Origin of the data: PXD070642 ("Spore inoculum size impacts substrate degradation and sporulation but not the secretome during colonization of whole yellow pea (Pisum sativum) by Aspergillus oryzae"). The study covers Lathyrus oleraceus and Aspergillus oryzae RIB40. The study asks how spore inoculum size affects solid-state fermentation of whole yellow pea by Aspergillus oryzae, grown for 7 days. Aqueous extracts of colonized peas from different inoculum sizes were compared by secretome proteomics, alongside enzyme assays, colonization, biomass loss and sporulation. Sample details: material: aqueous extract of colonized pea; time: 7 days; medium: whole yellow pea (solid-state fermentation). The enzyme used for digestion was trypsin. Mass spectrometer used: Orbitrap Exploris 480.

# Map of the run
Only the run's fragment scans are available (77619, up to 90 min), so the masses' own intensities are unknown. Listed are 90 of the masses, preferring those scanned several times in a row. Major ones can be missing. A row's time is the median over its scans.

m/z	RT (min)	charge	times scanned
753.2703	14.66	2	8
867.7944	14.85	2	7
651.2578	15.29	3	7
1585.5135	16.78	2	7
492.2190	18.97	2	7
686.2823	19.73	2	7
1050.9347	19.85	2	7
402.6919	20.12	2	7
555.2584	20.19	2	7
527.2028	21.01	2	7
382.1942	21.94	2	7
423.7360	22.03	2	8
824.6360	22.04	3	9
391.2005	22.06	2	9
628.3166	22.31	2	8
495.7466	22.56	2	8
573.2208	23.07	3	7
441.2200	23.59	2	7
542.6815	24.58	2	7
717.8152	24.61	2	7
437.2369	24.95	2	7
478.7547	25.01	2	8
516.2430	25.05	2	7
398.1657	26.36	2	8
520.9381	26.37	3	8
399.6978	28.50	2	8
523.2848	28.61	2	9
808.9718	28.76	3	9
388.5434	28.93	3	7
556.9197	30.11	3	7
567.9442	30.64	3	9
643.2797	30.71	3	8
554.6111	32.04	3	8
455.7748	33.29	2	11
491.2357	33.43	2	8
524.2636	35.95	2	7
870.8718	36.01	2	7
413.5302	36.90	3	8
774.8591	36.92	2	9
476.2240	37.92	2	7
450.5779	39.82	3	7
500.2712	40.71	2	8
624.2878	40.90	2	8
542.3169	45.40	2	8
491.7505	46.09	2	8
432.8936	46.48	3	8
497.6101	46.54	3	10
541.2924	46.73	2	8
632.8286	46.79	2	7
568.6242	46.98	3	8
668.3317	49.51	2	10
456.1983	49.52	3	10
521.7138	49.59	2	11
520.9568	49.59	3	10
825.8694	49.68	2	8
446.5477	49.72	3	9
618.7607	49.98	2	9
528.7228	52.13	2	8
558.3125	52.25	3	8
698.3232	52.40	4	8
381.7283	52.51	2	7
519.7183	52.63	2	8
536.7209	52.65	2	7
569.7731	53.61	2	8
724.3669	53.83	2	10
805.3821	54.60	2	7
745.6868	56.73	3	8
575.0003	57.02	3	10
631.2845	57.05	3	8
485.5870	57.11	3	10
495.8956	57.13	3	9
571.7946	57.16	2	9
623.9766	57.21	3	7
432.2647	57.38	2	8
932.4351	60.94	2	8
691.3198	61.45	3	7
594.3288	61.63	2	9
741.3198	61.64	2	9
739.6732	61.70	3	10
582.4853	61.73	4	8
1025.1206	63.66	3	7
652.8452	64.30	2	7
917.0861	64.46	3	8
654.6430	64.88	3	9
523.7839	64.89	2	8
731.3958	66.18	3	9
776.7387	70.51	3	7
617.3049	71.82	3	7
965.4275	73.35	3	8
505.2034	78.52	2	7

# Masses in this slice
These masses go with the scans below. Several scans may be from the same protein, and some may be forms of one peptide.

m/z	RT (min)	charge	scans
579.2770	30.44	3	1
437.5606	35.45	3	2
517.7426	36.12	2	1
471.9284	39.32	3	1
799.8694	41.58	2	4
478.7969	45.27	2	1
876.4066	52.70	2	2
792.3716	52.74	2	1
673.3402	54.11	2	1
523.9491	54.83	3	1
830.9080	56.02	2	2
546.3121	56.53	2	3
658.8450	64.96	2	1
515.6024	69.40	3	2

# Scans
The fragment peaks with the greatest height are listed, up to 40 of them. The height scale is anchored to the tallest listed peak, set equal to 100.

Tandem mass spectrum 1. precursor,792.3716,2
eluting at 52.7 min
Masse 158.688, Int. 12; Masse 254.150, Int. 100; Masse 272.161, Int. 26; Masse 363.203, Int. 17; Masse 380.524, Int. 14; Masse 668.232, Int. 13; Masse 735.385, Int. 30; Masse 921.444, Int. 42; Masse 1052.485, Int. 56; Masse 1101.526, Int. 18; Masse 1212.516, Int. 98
First choice: GTLVC(cam)MEGPQFSTR picked at isotope +1
Confidence in the match: 0.90
Protein: S-methyl-5'-thioadenosine phosphorylase (AO090001000546, Q2UN10)
Peak annotations: 363.203 (y3), 735.385 (y6), 921.444 (y8), 1052.485 (y9), 1212.516 (y10), 272.161 (b3), 254.150 (b3-H2O)

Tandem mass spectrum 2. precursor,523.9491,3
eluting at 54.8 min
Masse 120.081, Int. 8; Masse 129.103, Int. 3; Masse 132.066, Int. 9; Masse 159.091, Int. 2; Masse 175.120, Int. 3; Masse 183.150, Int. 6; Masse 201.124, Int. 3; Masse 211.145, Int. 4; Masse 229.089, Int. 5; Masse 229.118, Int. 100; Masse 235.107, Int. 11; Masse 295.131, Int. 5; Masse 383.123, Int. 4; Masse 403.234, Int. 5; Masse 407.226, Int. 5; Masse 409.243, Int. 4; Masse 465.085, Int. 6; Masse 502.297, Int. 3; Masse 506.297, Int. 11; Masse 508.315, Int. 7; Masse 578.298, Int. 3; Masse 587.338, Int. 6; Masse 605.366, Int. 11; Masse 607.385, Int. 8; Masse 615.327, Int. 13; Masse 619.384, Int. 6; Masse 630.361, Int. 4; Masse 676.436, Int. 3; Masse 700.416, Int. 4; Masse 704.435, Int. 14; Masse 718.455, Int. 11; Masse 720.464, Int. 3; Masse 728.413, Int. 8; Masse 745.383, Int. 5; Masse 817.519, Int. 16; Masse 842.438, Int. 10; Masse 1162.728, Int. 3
First choice: PRDFVIPDQVIDR
Confidence in the match: 0.99
Protein: S-methyl-5'-thioadenosine phosphorylase (AO090001000546, Q2UN10)
Peak annotations: 175.120 (y1), 403.234 (y3), 502.297 (y4), 630.361 (y5), 745.383 (y6), 842.438 (y7), 615.327 (b5), 728.413 (b6), 700.416 (a6), 120.081 (imm. F)

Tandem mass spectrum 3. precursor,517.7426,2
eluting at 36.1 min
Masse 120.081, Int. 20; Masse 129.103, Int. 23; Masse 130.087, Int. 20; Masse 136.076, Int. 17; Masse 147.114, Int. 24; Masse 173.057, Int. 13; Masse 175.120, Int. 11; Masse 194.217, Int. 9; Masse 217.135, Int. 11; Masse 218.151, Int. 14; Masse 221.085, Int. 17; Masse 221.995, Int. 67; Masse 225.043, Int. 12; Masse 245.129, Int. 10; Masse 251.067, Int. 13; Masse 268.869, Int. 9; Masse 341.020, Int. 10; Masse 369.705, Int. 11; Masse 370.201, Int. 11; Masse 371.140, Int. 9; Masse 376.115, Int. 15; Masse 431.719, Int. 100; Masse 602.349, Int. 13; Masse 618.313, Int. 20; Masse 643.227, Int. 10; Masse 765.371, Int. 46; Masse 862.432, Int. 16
First choice: GDPFDEGVAK
Confidence in the match: 0.99
Protein: S-methyl-5'-thioadenosine phosphorylase (AO090001000546, Q2UN10)
Peak annotations: 147.114 (y1), 218.151 (y2), 618.313 (y6), 765.371 (y7), 862.432 (y8), 431.719 (y8++), 173.057 (b2), 129.103 (y1-H2O), 130.087 (y1-NH3), 217.135 (internal-PF-CO), 245.129 (internal-PF), 120.081 (imm. F)

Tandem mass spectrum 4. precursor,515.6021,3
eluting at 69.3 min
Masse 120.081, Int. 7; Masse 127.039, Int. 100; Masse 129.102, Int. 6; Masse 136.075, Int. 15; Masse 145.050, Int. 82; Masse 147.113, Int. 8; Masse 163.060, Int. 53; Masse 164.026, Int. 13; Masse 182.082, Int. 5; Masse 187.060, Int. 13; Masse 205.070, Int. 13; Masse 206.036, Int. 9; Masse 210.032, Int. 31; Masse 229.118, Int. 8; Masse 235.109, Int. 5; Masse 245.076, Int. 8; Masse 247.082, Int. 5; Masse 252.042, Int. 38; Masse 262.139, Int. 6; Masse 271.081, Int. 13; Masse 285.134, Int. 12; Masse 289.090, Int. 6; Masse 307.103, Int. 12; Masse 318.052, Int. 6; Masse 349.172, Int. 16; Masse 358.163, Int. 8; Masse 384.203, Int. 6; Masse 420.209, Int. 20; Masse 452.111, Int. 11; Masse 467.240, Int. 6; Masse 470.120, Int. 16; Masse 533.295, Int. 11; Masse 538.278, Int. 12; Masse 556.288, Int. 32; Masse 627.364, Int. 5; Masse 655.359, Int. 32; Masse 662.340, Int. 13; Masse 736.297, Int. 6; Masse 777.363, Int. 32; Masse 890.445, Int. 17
First choice: HFVTAVLDELASDK
Confidence in the match: 0.99
Protein: S-methyl-5'-thioadenosine phosphorylase (AO090001000546, Q2UN10)
Peak annotations: 147.113 (y1), 262.139 (y2), 349.172 (y3), 420.209 (y4), 533.295 (y5), 662.340 (y6), 777.363 (y7), 890.445 (y8), 285.134 (b2), 384.203 (b3), 556.288 (b5), 655.359 (b6), 129.102 (y1-H2O), 467.240 (b4-H2O), 538.278 (b5-H2O), 627.364 (a6), 358.163 (internal-LDE), 120.081 (imm. F)

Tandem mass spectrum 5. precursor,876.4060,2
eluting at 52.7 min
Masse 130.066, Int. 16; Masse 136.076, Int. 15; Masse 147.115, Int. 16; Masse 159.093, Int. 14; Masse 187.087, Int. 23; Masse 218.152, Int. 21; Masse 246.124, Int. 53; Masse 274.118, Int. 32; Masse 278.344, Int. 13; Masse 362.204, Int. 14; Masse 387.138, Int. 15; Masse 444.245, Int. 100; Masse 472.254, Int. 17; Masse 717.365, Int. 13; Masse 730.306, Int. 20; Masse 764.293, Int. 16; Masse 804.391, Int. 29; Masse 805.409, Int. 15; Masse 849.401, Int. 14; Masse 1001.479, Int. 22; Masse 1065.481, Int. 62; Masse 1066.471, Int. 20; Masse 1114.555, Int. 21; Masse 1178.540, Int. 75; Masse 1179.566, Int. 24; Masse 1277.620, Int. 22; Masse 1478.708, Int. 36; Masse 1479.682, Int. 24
First choice: SWGGSVINM(ox)SC(cam)LPEAK
Confidence in the match: 0.99
Protein: S-methyl-5'-thioadenosine phosphorylase (AO090001000546, Q2UN10)
Peak annotations: 147.115 (y1), 218.152 (y2), 444.245 (y4), 717.365 (y6), 804.391 (y7), 1065.481 (y9), 1178.540 (y10), 1277.620 (y11), 1478.708 (y14), 274.118 (b2), 1001.479 (y9-CH4SO), 1114.555 (y10-CH4SO), 246.124 (a2), 159.093 (imm. W)

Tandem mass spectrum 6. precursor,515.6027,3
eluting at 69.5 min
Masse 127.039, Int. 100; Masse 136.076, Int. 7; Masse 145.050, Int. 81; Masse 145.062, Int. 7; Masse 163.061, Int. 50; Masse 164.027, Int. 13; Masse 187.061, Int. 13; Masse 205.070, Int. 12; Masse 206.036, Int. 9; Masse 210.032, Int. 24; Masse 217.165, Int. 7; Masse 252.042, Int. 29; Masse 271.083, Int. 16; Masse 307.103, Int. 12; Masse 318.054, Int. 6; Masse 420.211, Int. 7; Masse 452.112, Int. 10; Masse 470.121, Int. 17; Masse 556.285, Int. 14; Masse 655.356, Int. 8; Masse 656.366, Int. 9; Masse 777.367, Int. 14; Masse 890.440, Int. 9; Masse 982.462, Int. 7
The same precursor as scan 4 and at about the same time. Recurring here: scan 4's b5, b6, y4, y7 and y8.
First choice: HFVTAVLDELASDK
Confidence in the match: 0.90
Protein: S-methyl-5'-thioadenosine phosphorylase (AO090001000546, Q2UN10)
Peak annotations: 420.211 (y4), 777.367 (y7), 890.440 (y8), 556.285 (b5), 655.356 (b6)

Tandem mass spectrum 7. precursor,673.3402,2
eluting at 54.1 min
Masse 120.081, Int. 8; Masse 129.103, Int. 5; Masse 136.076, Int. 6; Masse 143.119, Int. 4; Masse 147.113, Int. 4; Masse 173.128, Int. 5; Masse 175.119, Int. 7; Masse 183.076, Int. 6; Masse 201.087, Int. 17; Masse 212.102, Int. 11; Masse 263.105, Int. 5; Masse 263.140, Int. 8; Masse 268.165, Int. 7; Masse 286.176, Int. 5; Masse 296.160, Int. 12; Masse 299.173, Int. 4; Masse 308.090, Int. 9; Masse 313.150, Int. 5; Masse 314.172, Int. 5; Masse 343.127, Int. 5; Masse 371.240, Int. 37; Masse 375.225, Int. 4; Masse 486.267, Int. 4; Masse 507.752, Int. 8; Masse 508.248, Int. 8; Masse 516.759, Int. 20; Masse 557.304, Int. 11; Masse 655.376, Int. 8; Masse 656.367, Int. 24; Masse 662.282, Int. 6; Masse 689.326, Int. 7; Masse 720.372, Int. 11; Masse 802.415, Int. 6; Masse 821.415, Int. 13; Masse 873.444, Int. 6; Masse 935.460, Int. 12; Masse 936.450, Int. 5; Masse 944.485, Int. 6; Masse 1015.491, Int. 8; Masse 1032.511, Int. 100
First choice: (ac)-ASLPNTYADPVR
Confidence in the match: 0.99
Protein: S-methyl-5'-thioadenosine phosphorylase (AO090001000546, Q2UN10)
Peak annotations: 175.119 (y1), 371.240 (y3), 486.267 (y4), 557.304 (y5), 720.372 (y6), 821.415 (y7), 935.460 (y8), 1032.511 (y9), 516.759 (y9++), 201.087 (b2), 314.172 (b3), 1015.491 (y9-NH3), 507.752 (y9-H2O++), 183.076 (b2-H2O), 296.160 (b3-H2O), 286.176 (a3), 212.102 (internal-PN), 313.150 (internal-PNT), 662.282 (internal-PNTYAD), 136.076 (imm. Y)

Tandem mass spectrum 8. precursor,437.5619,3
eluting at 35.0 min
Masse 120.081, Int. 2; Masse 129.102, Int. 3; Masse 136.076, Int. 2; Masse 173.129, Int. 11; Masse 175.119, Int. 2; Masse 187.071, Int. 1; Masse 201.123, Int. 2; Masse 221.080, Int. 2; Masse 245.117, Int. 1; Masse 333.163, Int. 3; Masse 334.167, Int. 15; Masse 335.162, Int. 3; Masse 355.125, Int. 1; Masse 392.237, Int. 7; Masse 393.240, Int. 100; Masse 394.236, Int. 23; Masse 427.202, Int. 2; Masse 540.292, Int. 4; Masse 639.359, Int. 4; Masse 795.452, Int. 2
First choice: SLEGEGVVLHDR
Confidence in the match: 0.90
Protein: S-methyl-5'-thioadenosine phosphorylase (AO090001000546, Q2UN10)
Peak annotations: 175.119 (y1), 427.202 (y3), 540.292 (y4), 639.359 (y5), 795.452 (y7), 201.123 (b2), 173.129 (a2)

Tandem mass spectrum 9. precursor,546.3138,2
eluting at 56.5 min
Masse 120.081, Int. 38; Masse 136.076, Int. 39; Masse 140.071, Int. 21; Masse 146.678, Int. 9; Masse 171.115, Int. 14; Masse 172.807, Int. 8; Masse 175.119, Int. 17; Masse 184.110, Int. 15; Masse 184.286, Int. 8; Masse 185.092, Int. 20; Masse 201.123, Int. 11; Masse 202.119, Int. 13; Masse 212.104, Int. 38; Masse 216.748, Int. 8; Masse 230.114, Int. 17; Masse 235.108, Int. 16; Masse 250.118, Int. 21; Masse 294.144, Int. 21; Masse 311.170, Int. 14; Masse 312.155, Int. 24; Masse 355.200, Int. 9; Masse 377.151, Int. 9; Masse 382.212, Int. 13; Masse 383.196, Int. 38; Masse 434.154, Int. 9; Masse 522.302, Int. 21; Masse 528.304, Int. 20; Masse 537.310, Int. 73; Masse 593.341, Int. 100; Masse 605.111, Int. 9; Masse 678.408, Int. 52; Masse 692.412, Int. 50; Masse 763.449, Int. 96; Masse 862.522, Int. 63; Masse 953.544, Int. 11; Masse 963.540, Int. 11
First choice: QTVAVAFLSR
Confidence in the match: 0.99
Protein: S-methyl-5'-thioadenosine phosphorylase (AO090001000546, Q2UN10)
Peak annotations: 175.119 (y1), 522.302 (y4), 593.341 (y5), 692.412 (y6), 763.449 (y7), 862.522 (y8), 230.114 (b2), 212.104 (b2-H2O), 311.170 (b3-H2O), 312.155 (b3-NH3), 382.212 (b4-H2O), 383.196 (b4-NH3), 202.119 (a2), 537.310 (prec-H2O++), 171.115 (internal-VA), 201.123 (internal-TV), 120.081 (imm. F)

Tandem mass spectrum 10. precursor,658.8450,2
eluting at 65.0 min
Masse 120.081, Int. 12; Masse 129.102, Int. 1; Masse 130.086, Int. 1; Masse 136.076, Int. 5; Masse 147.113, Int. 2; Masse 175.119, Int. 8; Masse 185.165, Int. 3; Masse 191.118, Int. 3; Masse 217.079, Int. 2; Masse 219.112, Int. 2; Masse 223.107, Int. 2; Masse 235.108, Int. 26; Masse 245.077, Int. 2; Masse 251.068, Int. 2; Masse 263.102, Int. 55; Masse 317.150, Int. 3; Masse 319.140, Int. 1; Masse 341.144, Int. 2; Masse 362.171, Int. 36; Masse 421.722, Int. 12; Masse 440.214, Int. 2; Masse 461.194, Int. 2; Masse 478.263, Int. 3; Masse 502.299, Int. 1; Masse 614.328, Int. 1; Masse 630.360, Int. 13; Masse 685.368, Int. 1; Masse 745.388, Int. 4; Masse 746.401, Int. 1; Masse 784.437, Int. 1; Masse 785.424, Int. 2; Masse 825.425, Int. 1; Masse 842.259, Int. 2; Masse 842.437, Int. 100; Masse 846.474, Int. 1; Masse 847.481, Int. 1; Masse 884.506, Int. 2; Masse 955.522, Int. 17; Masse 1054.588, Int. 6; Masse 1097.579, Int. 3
Against scan 2, the neutral mass is about 253.15 Da lighter. The peaks in common include scan 2's y1, y4, y5, y6 and y7. Moved by the same mass: scan 2's b5 to 362.171 (b3 here).
First choice: DFVIPDQVIDR
Confidence in the match: 0.99
Protein: S-methyl-5'-thioadenosine phosphorylase (AO090001000546, Q2UN10)
Peak annotations: 175.119 (y1), 502.299 (y4), 630.360 (y5), 745.388 (y6), 842.437 (y7), 421.722 (y7++), 955.522 (y8), 478.263 (y8++), 1054.588 (y9), 263.102 (b2), 362.171 (b3), 235.108 (a2), 341.144 (internal-PDQ), 440.214 (internal-PDQV), 120.081 (imm. F)

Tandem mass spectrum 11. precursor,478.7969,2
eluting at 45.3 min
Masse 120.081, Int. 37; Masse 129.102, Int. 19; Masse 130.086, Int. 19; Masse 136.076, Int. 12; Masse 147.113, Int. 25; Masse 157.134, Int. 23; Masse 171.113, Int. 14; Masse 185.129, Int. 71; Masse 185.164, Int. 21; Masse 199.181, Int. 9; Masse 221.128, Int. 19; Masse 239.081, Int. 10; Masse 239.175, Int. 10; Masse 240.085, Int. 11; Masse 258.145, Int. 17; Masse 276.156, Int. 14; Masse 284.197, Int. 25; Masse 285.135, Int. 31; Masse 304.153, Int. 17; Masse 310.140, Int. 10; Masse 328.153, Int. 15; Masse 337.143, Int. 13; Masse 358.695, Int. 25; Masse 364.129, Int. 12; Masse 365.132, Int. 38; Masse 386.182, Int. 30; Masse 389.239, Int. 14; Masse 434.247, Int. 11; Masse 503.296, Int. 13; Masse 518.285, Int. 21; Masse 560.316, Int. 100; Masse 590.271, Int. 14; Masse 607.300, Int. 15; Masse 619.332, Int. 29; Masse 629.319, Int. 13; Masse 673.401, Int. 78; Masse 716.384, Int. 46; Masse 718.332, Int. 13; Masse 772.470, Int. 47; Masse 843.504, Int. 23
First choice: IAVIGGTGLR
Confidence in the match: 0.90
Protein: S-methyl-5'-thioadenosine phosphorylase (AO090001000546, Q2UN10)
Peak annotations: 503.296 (y5), 560.316 (y6), 673.401 (y7), 772.470 (y8), 843.504 (y9), 185.129 (b2), 284.197 (b3), 157.134 (a2)
Apparently also in the isolation window: TFHFGQPTELEK (3+), giving 147.113 (y1), 276.156 (y2), 386.182 (b3), 389.239 (y3), 518.285 (y4), 590.271 (b5), 619.332 (y5), 716.384 (y6), 718.332 (b6)

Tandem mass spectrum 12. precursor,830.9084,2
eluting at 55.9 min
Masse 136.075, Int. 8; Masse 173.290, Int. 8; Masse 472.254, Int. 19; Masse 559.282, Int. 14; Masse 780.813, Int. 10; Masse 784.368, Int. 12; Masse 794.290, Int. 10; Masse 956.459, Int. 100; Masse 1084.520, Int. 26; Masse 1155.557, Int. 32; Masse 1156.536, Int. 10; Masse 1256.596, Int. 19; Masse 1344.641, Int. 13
First choice: FGLSTAQPNWSPEAR
Confidence in the match: 0.90
Protein: S-methyl-5'-thioadenosine phosphorylase (AO090001000546, Q2UN10)
Peak annotations: 472.254 (y4), 559.282 (y5), 956.459 (y8), 1084.520 (y9), 1155.557 (y10), 1256.596 (y11)

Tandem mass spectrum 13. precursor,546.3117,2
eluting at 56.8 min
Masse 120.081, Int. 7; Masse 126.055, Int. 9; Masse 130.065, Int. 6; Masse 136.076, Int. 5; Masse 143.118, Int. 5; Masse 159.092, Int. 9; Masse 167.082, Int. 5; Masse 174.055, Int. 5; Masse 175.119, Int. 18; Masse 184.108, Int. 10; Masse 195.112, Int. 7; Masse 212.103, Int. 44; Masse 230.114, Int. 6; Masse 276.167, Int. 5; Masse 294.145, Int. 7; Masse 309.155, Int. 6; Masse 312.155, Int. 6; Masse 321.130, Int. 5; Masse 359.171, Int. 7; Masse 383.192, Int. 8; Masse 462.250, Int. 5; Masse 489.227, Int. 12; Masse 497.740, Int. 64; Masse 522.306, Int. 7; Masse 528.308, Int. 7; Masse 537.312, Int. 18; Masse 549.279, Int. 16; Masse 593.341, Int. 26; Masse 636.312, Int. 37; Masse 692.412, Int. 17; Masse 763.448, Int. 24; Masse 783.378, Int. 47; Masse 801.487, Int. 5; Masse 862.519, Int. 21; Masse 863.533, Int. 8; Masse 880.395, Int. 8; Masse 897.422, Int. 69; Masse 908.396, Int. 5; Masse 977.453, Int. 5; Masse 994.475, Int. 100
The same precursor as scan 9 and at about the same time. The peaks in common include that scan's b2, y1, y4, y5, y6, y7 and y8.
First choice: QTVAVAFLSR
Confidence in the match: 0.99
Protein: S-methyl-5'-thioadenosine phosphorylase (AO090001000546, Q2UN10)
Peak annotations: 175.119 (y1), 522.306 (y4), 593.341 (y5), 692.412 (y6), 763.448 (y7), 862.519 (y8), 230.114 (b2), 212.103 (b2-H2O), 312.155 (b3-NH3), 383.192 (b4-NH3), 537.312 (prec-H2O++), 120.081 (imm. F)

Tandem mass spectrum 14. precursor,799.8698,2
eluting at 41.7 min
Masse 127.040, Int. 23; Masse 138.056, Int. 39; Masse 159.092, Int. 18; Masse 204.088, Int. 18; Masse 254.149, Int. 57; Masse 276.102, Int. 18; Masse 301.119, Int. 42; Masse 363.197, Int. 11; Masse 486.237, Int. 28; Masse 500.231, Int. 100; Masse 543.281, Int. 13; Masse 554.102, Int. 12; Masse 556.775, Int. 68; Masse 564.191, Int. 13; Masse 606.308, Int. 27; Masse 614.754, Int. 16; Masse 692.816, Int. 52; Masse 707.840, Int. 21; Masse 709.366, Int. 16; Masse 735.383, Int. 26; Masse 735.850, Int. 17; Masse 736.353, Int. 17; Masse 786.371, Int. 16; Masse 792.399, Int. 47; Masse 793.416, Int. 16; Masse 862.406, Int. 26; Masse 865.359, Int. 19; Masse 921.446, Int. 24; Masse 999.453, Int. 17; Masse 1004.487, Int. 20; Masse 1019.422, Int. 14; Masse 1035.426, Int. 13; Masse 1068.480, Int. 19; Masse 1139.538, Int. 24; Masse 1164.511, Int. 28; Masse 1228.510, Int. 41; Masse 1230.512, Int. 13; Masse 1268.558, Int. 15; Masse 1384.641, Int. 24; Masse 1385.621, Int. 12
First choice: GTLVC(cam)M(ox)EGPQFSTR
Confidence in the match: 0.90
Protein: S-methyl-5'-thioadenosine phosphorylase (AO090001000546, Q2UN10)
Peak annotations: 363.197 (y3), 735.383 (y6), 792.399 (y7), 921.446 (y8), 1068.480 (y9), 1228.510 (y10), 614.754 (y10++), 1004.487 (y9-CH4SO), 1164.511 (y10-CH4SO), 254.149 (b3-H2O)

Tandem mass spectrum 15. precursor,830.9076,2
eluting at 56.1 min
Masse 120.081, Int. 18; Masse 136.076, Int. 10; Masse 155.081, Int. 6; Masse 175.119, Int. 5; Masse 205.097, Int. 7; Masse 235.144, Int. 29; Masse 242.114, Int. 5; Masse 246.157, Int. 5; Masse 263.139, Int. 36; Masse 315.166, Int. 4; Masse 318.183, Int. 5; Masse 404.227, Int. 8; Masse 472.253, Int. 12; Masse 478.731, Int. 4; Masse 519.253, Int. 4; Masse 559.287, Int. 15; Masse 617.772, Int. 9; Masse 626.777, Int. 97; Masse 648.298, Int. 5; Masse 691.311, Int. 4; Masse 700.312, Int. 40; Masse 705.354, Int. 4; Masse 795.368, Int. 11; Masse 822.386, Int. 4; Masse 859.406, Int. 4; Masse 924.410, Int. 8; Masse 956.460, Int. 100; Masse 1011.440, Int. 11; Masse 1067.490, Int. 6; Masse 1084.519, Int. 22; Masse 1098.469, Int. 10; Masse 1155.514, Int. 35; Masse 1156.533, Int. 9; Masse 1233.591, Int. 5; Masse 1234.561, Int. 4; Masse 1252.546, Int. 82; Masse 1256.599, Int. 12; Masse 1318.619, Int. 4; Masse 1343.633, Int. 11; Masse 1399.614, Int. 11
The same precursor as scan 12 and at about the same time. The peaks in common include that scan's y4, y5, y8, y9 and y11.
First choice: FGLSTAQPNWSPEAR
Confidence in the match: 0.99
Protein: S-methyl-5'-thioadenosine phosphorylase (AO090001000546, Q2UN10)
Peak annotations: 175.119 (y1), 246.157 (y2), 472.253 (y4), 559.287 (y5), 859.406 (y7), 956.460 (y8), 478.731 (y8++), 1084.519 (y9), 1256.599 (y11), 1343.633 (y12), 205.097 (b2), 318.183 (b3), 705.354 (b7), 1067.490 (y9-NH3), 822.386 (prec-NH3++), 120.081 (imm. F)
Apparently also in the isolation window: VYFPGSSEFEDASAR (2+), giving 263.139 (b2), 404.227 (y4), 519.253 (y5), 648.298 (y6), 795.368 (y7), 924.410 (y8), 1011.440 (y9), 1098.469 (y10), 1252.546 (y12), 1399.614 (y13)

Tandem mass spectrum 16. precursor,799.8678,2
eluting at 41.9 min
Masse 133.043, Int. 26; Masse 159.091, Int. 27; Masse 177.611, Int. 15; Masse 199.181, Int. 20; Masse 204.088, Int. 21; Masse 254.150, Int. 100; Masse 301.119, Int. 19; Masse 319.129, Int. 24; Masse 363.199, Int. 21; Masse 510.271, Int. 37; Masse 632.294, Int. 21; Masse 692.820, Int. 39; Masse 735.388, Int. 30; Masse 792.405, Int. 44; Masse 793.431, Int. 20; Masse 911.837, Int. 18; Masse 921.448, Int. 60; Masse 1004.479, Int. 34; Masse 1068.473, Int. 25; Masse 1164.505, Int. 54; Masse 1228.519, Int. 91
Same precursor as scan 14 and at about the same time. Shared peaks include scan 14's y3, y6, y7, y8, y9 and y10.
First choice: GTLVC(cam)M(ox)EGPQFSTR
Confidence in the match: 0.99
Protein: S-methyl-5'-thioadenosine phosphorylase (AO090001000546, Q2UN10)
Peak annotations: 363.199 (y3), 510.271 (y4), 735.388 (y6), 792.405 (y7), 921.448 (y8), 1068.473 (y9), 1228.519 (y10), 1004.479 (y9-CH4SO), 254.150 (b3-H2O), 133.043 (imm. C(cam))

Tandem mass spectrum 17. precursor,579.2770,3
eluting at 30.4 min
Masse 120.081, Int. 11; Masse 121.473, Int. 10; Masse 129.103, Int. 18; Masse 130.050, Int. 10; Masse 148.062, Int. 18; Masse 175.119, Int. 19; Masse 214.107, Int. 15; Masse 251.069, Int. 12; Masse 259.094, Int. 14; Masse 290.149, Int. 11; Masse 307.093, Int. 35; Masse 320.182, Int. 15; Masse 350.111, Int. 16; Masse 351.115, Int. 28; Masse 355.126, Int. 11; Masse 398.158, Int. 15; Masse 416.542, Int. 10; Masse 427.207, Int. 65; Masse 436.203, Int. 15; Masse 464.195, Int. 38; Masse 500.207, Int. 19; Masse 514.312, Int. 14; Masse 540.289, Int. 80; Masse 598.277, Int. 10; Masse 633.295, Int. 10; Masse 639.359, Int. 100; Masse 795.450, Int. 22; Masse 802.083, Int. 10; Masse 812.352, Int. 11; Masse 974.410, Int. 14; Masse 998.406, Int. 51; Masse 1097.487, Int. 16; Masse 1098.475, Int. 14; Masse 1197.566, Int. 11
Compared with scan 8, this peptide measures about 425.15 Da heavier. The peaks in common include that scan's y1, y3, y4, y5 and y7.
First choice: AC(cam)GHSLEGEGVVLHDR
Confidence in the match: 0.99
Protein: S-methyl-5'-thioadenosine phosphorylase (AO090001000546, Q2UN10)
Peak annotations: 175.119 (y1), 290.149 (y2), 427.207 (y3), 214.107 (y3++), 540.289 (y4), 639.359 (y5), 320.182 (y5++), 795.450 (y7), 812.352 (b8), 998.406 (b10), 1097.487 (b11)

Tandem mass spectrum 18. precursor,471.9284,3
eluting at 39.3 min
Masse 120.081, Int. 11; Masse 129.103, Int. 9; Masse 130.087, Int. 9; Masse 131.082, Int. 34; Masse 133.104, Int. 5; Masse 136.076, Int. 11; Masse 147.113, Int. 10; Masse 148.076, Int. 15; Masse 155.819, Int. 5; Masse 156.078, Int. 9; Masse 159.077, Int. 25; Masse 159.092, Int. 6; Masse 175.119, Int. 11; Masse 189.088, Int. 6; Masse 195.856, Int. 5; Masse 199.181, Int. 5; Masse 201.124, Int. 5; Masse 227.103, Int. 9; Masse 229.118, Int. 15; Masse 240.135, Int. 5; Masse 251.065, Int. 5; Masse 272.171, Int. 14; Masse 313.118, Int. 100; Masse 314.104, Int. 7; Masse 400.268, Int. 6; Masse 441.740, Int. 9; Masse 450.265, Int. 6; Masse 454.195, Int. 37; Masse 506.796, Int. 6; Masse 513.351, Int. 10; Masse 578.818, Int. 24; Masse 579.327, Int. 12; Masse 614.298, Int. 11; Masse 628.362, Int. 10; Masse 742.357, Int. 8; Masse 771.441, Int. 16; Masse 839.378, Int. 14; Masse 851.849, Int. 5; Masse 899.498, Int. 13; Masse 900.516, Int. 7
First choice: SAVGSLQEEIKPR
Confidence in the match: 0.99
Protein: S-methyl-5'-thioadenosine phosphorylase (AO090001000546, Q2UN10)
Peak annotations: 175.119 (y1), 272.171 (y2), 400.268 (y3), 513.351 (y4), 771.441 (y6), 899.498 (y7), 506.796 (y8++), 578.818 (y10++), 628.362 (y11++), 159.077 (b2), 441.740 (y7-NH3++), 240.135 (b3-H2O), 131.082 (a2)

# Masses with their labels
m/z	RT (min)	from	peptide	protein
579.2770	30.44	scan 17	AC(cam)GHSLEGEGVVLHDR	S-methyl-5'-thioadenosine phosphorylase (Q2UN10)
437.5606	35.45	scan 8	SLEGEGVVLHDR	S-methyl-5'-thioadenosine phosphorylase (Q2UN10)
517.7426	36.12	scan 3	GDPFDEGVAK	S-methyl-5'-thioadenosine phosphorylase (Q2UN10)
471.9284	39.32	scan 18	SAVGSLQEEIKPR	S-methyl-5'-thioadenosine phosphorylase (Q2UN10)
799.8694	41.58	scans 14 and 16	GTLVC(cam)M(ox)EGPQFSTR	S-methyl-5'-thioadenosine phosphorylase (Q2UN10)
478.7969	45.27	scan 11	IAVIGGTGLR	S-methyl-5'-thioadenosine phosphorylase (Q2UN10)
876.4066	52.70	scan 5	SWGGSVINM(ox)SC(cam)LPEAK	S-methyl-5'-thioadenosine phosphorylase (Q2UN10)
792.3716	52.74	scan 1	GTLVC(cam)MEGPQFSTR picked at isotope +1	S-methyl-5'-thioadenosine phosphorylase (Q2UN10)
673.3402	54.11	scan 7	(ac)-ASLPNTYADPVR	S-methyl-5'-thioadenosine phosphorylase (Q2UN10)
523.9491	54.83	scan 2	PRDFVIPDQVIDR	S-methyl-5'-thioadenosine phosphorylase (Q2UN10)
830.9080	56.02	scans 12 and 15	FGLSTAQPNWSPEAR	S-methyl-5'-thioadenosine phosphorylase (Q2UN10)
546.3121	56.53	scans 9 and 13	QTVAVAFLSR	S-methyl-5'-thioadenosine phosphorylase (Q2UN10)
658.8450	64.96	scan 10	DFVIPDQVIDR	S-methyl-5'-thioadenosine phosphorylase (Q2UN10)
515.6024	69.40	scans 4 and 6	HFVTAVLDELASDK	S-methyl-5'-thioadenosine phosphorylase (Q2UN10)

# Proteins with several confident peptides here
- Scans 1, 2, 3, 4, 5, 6, 7, 8, 9, 10, 11, 12, 13, 14, 15, 16, 17 and 18: 13 peptides of S-methyl-5'-thioadenosine phosphorylase (AO090001000546, Q2UN10). These scans cover residues 2-23, 59-68, 101-124, 145-154, 158-187, 195-210, 256-269 and 285-299 of its 311 residues.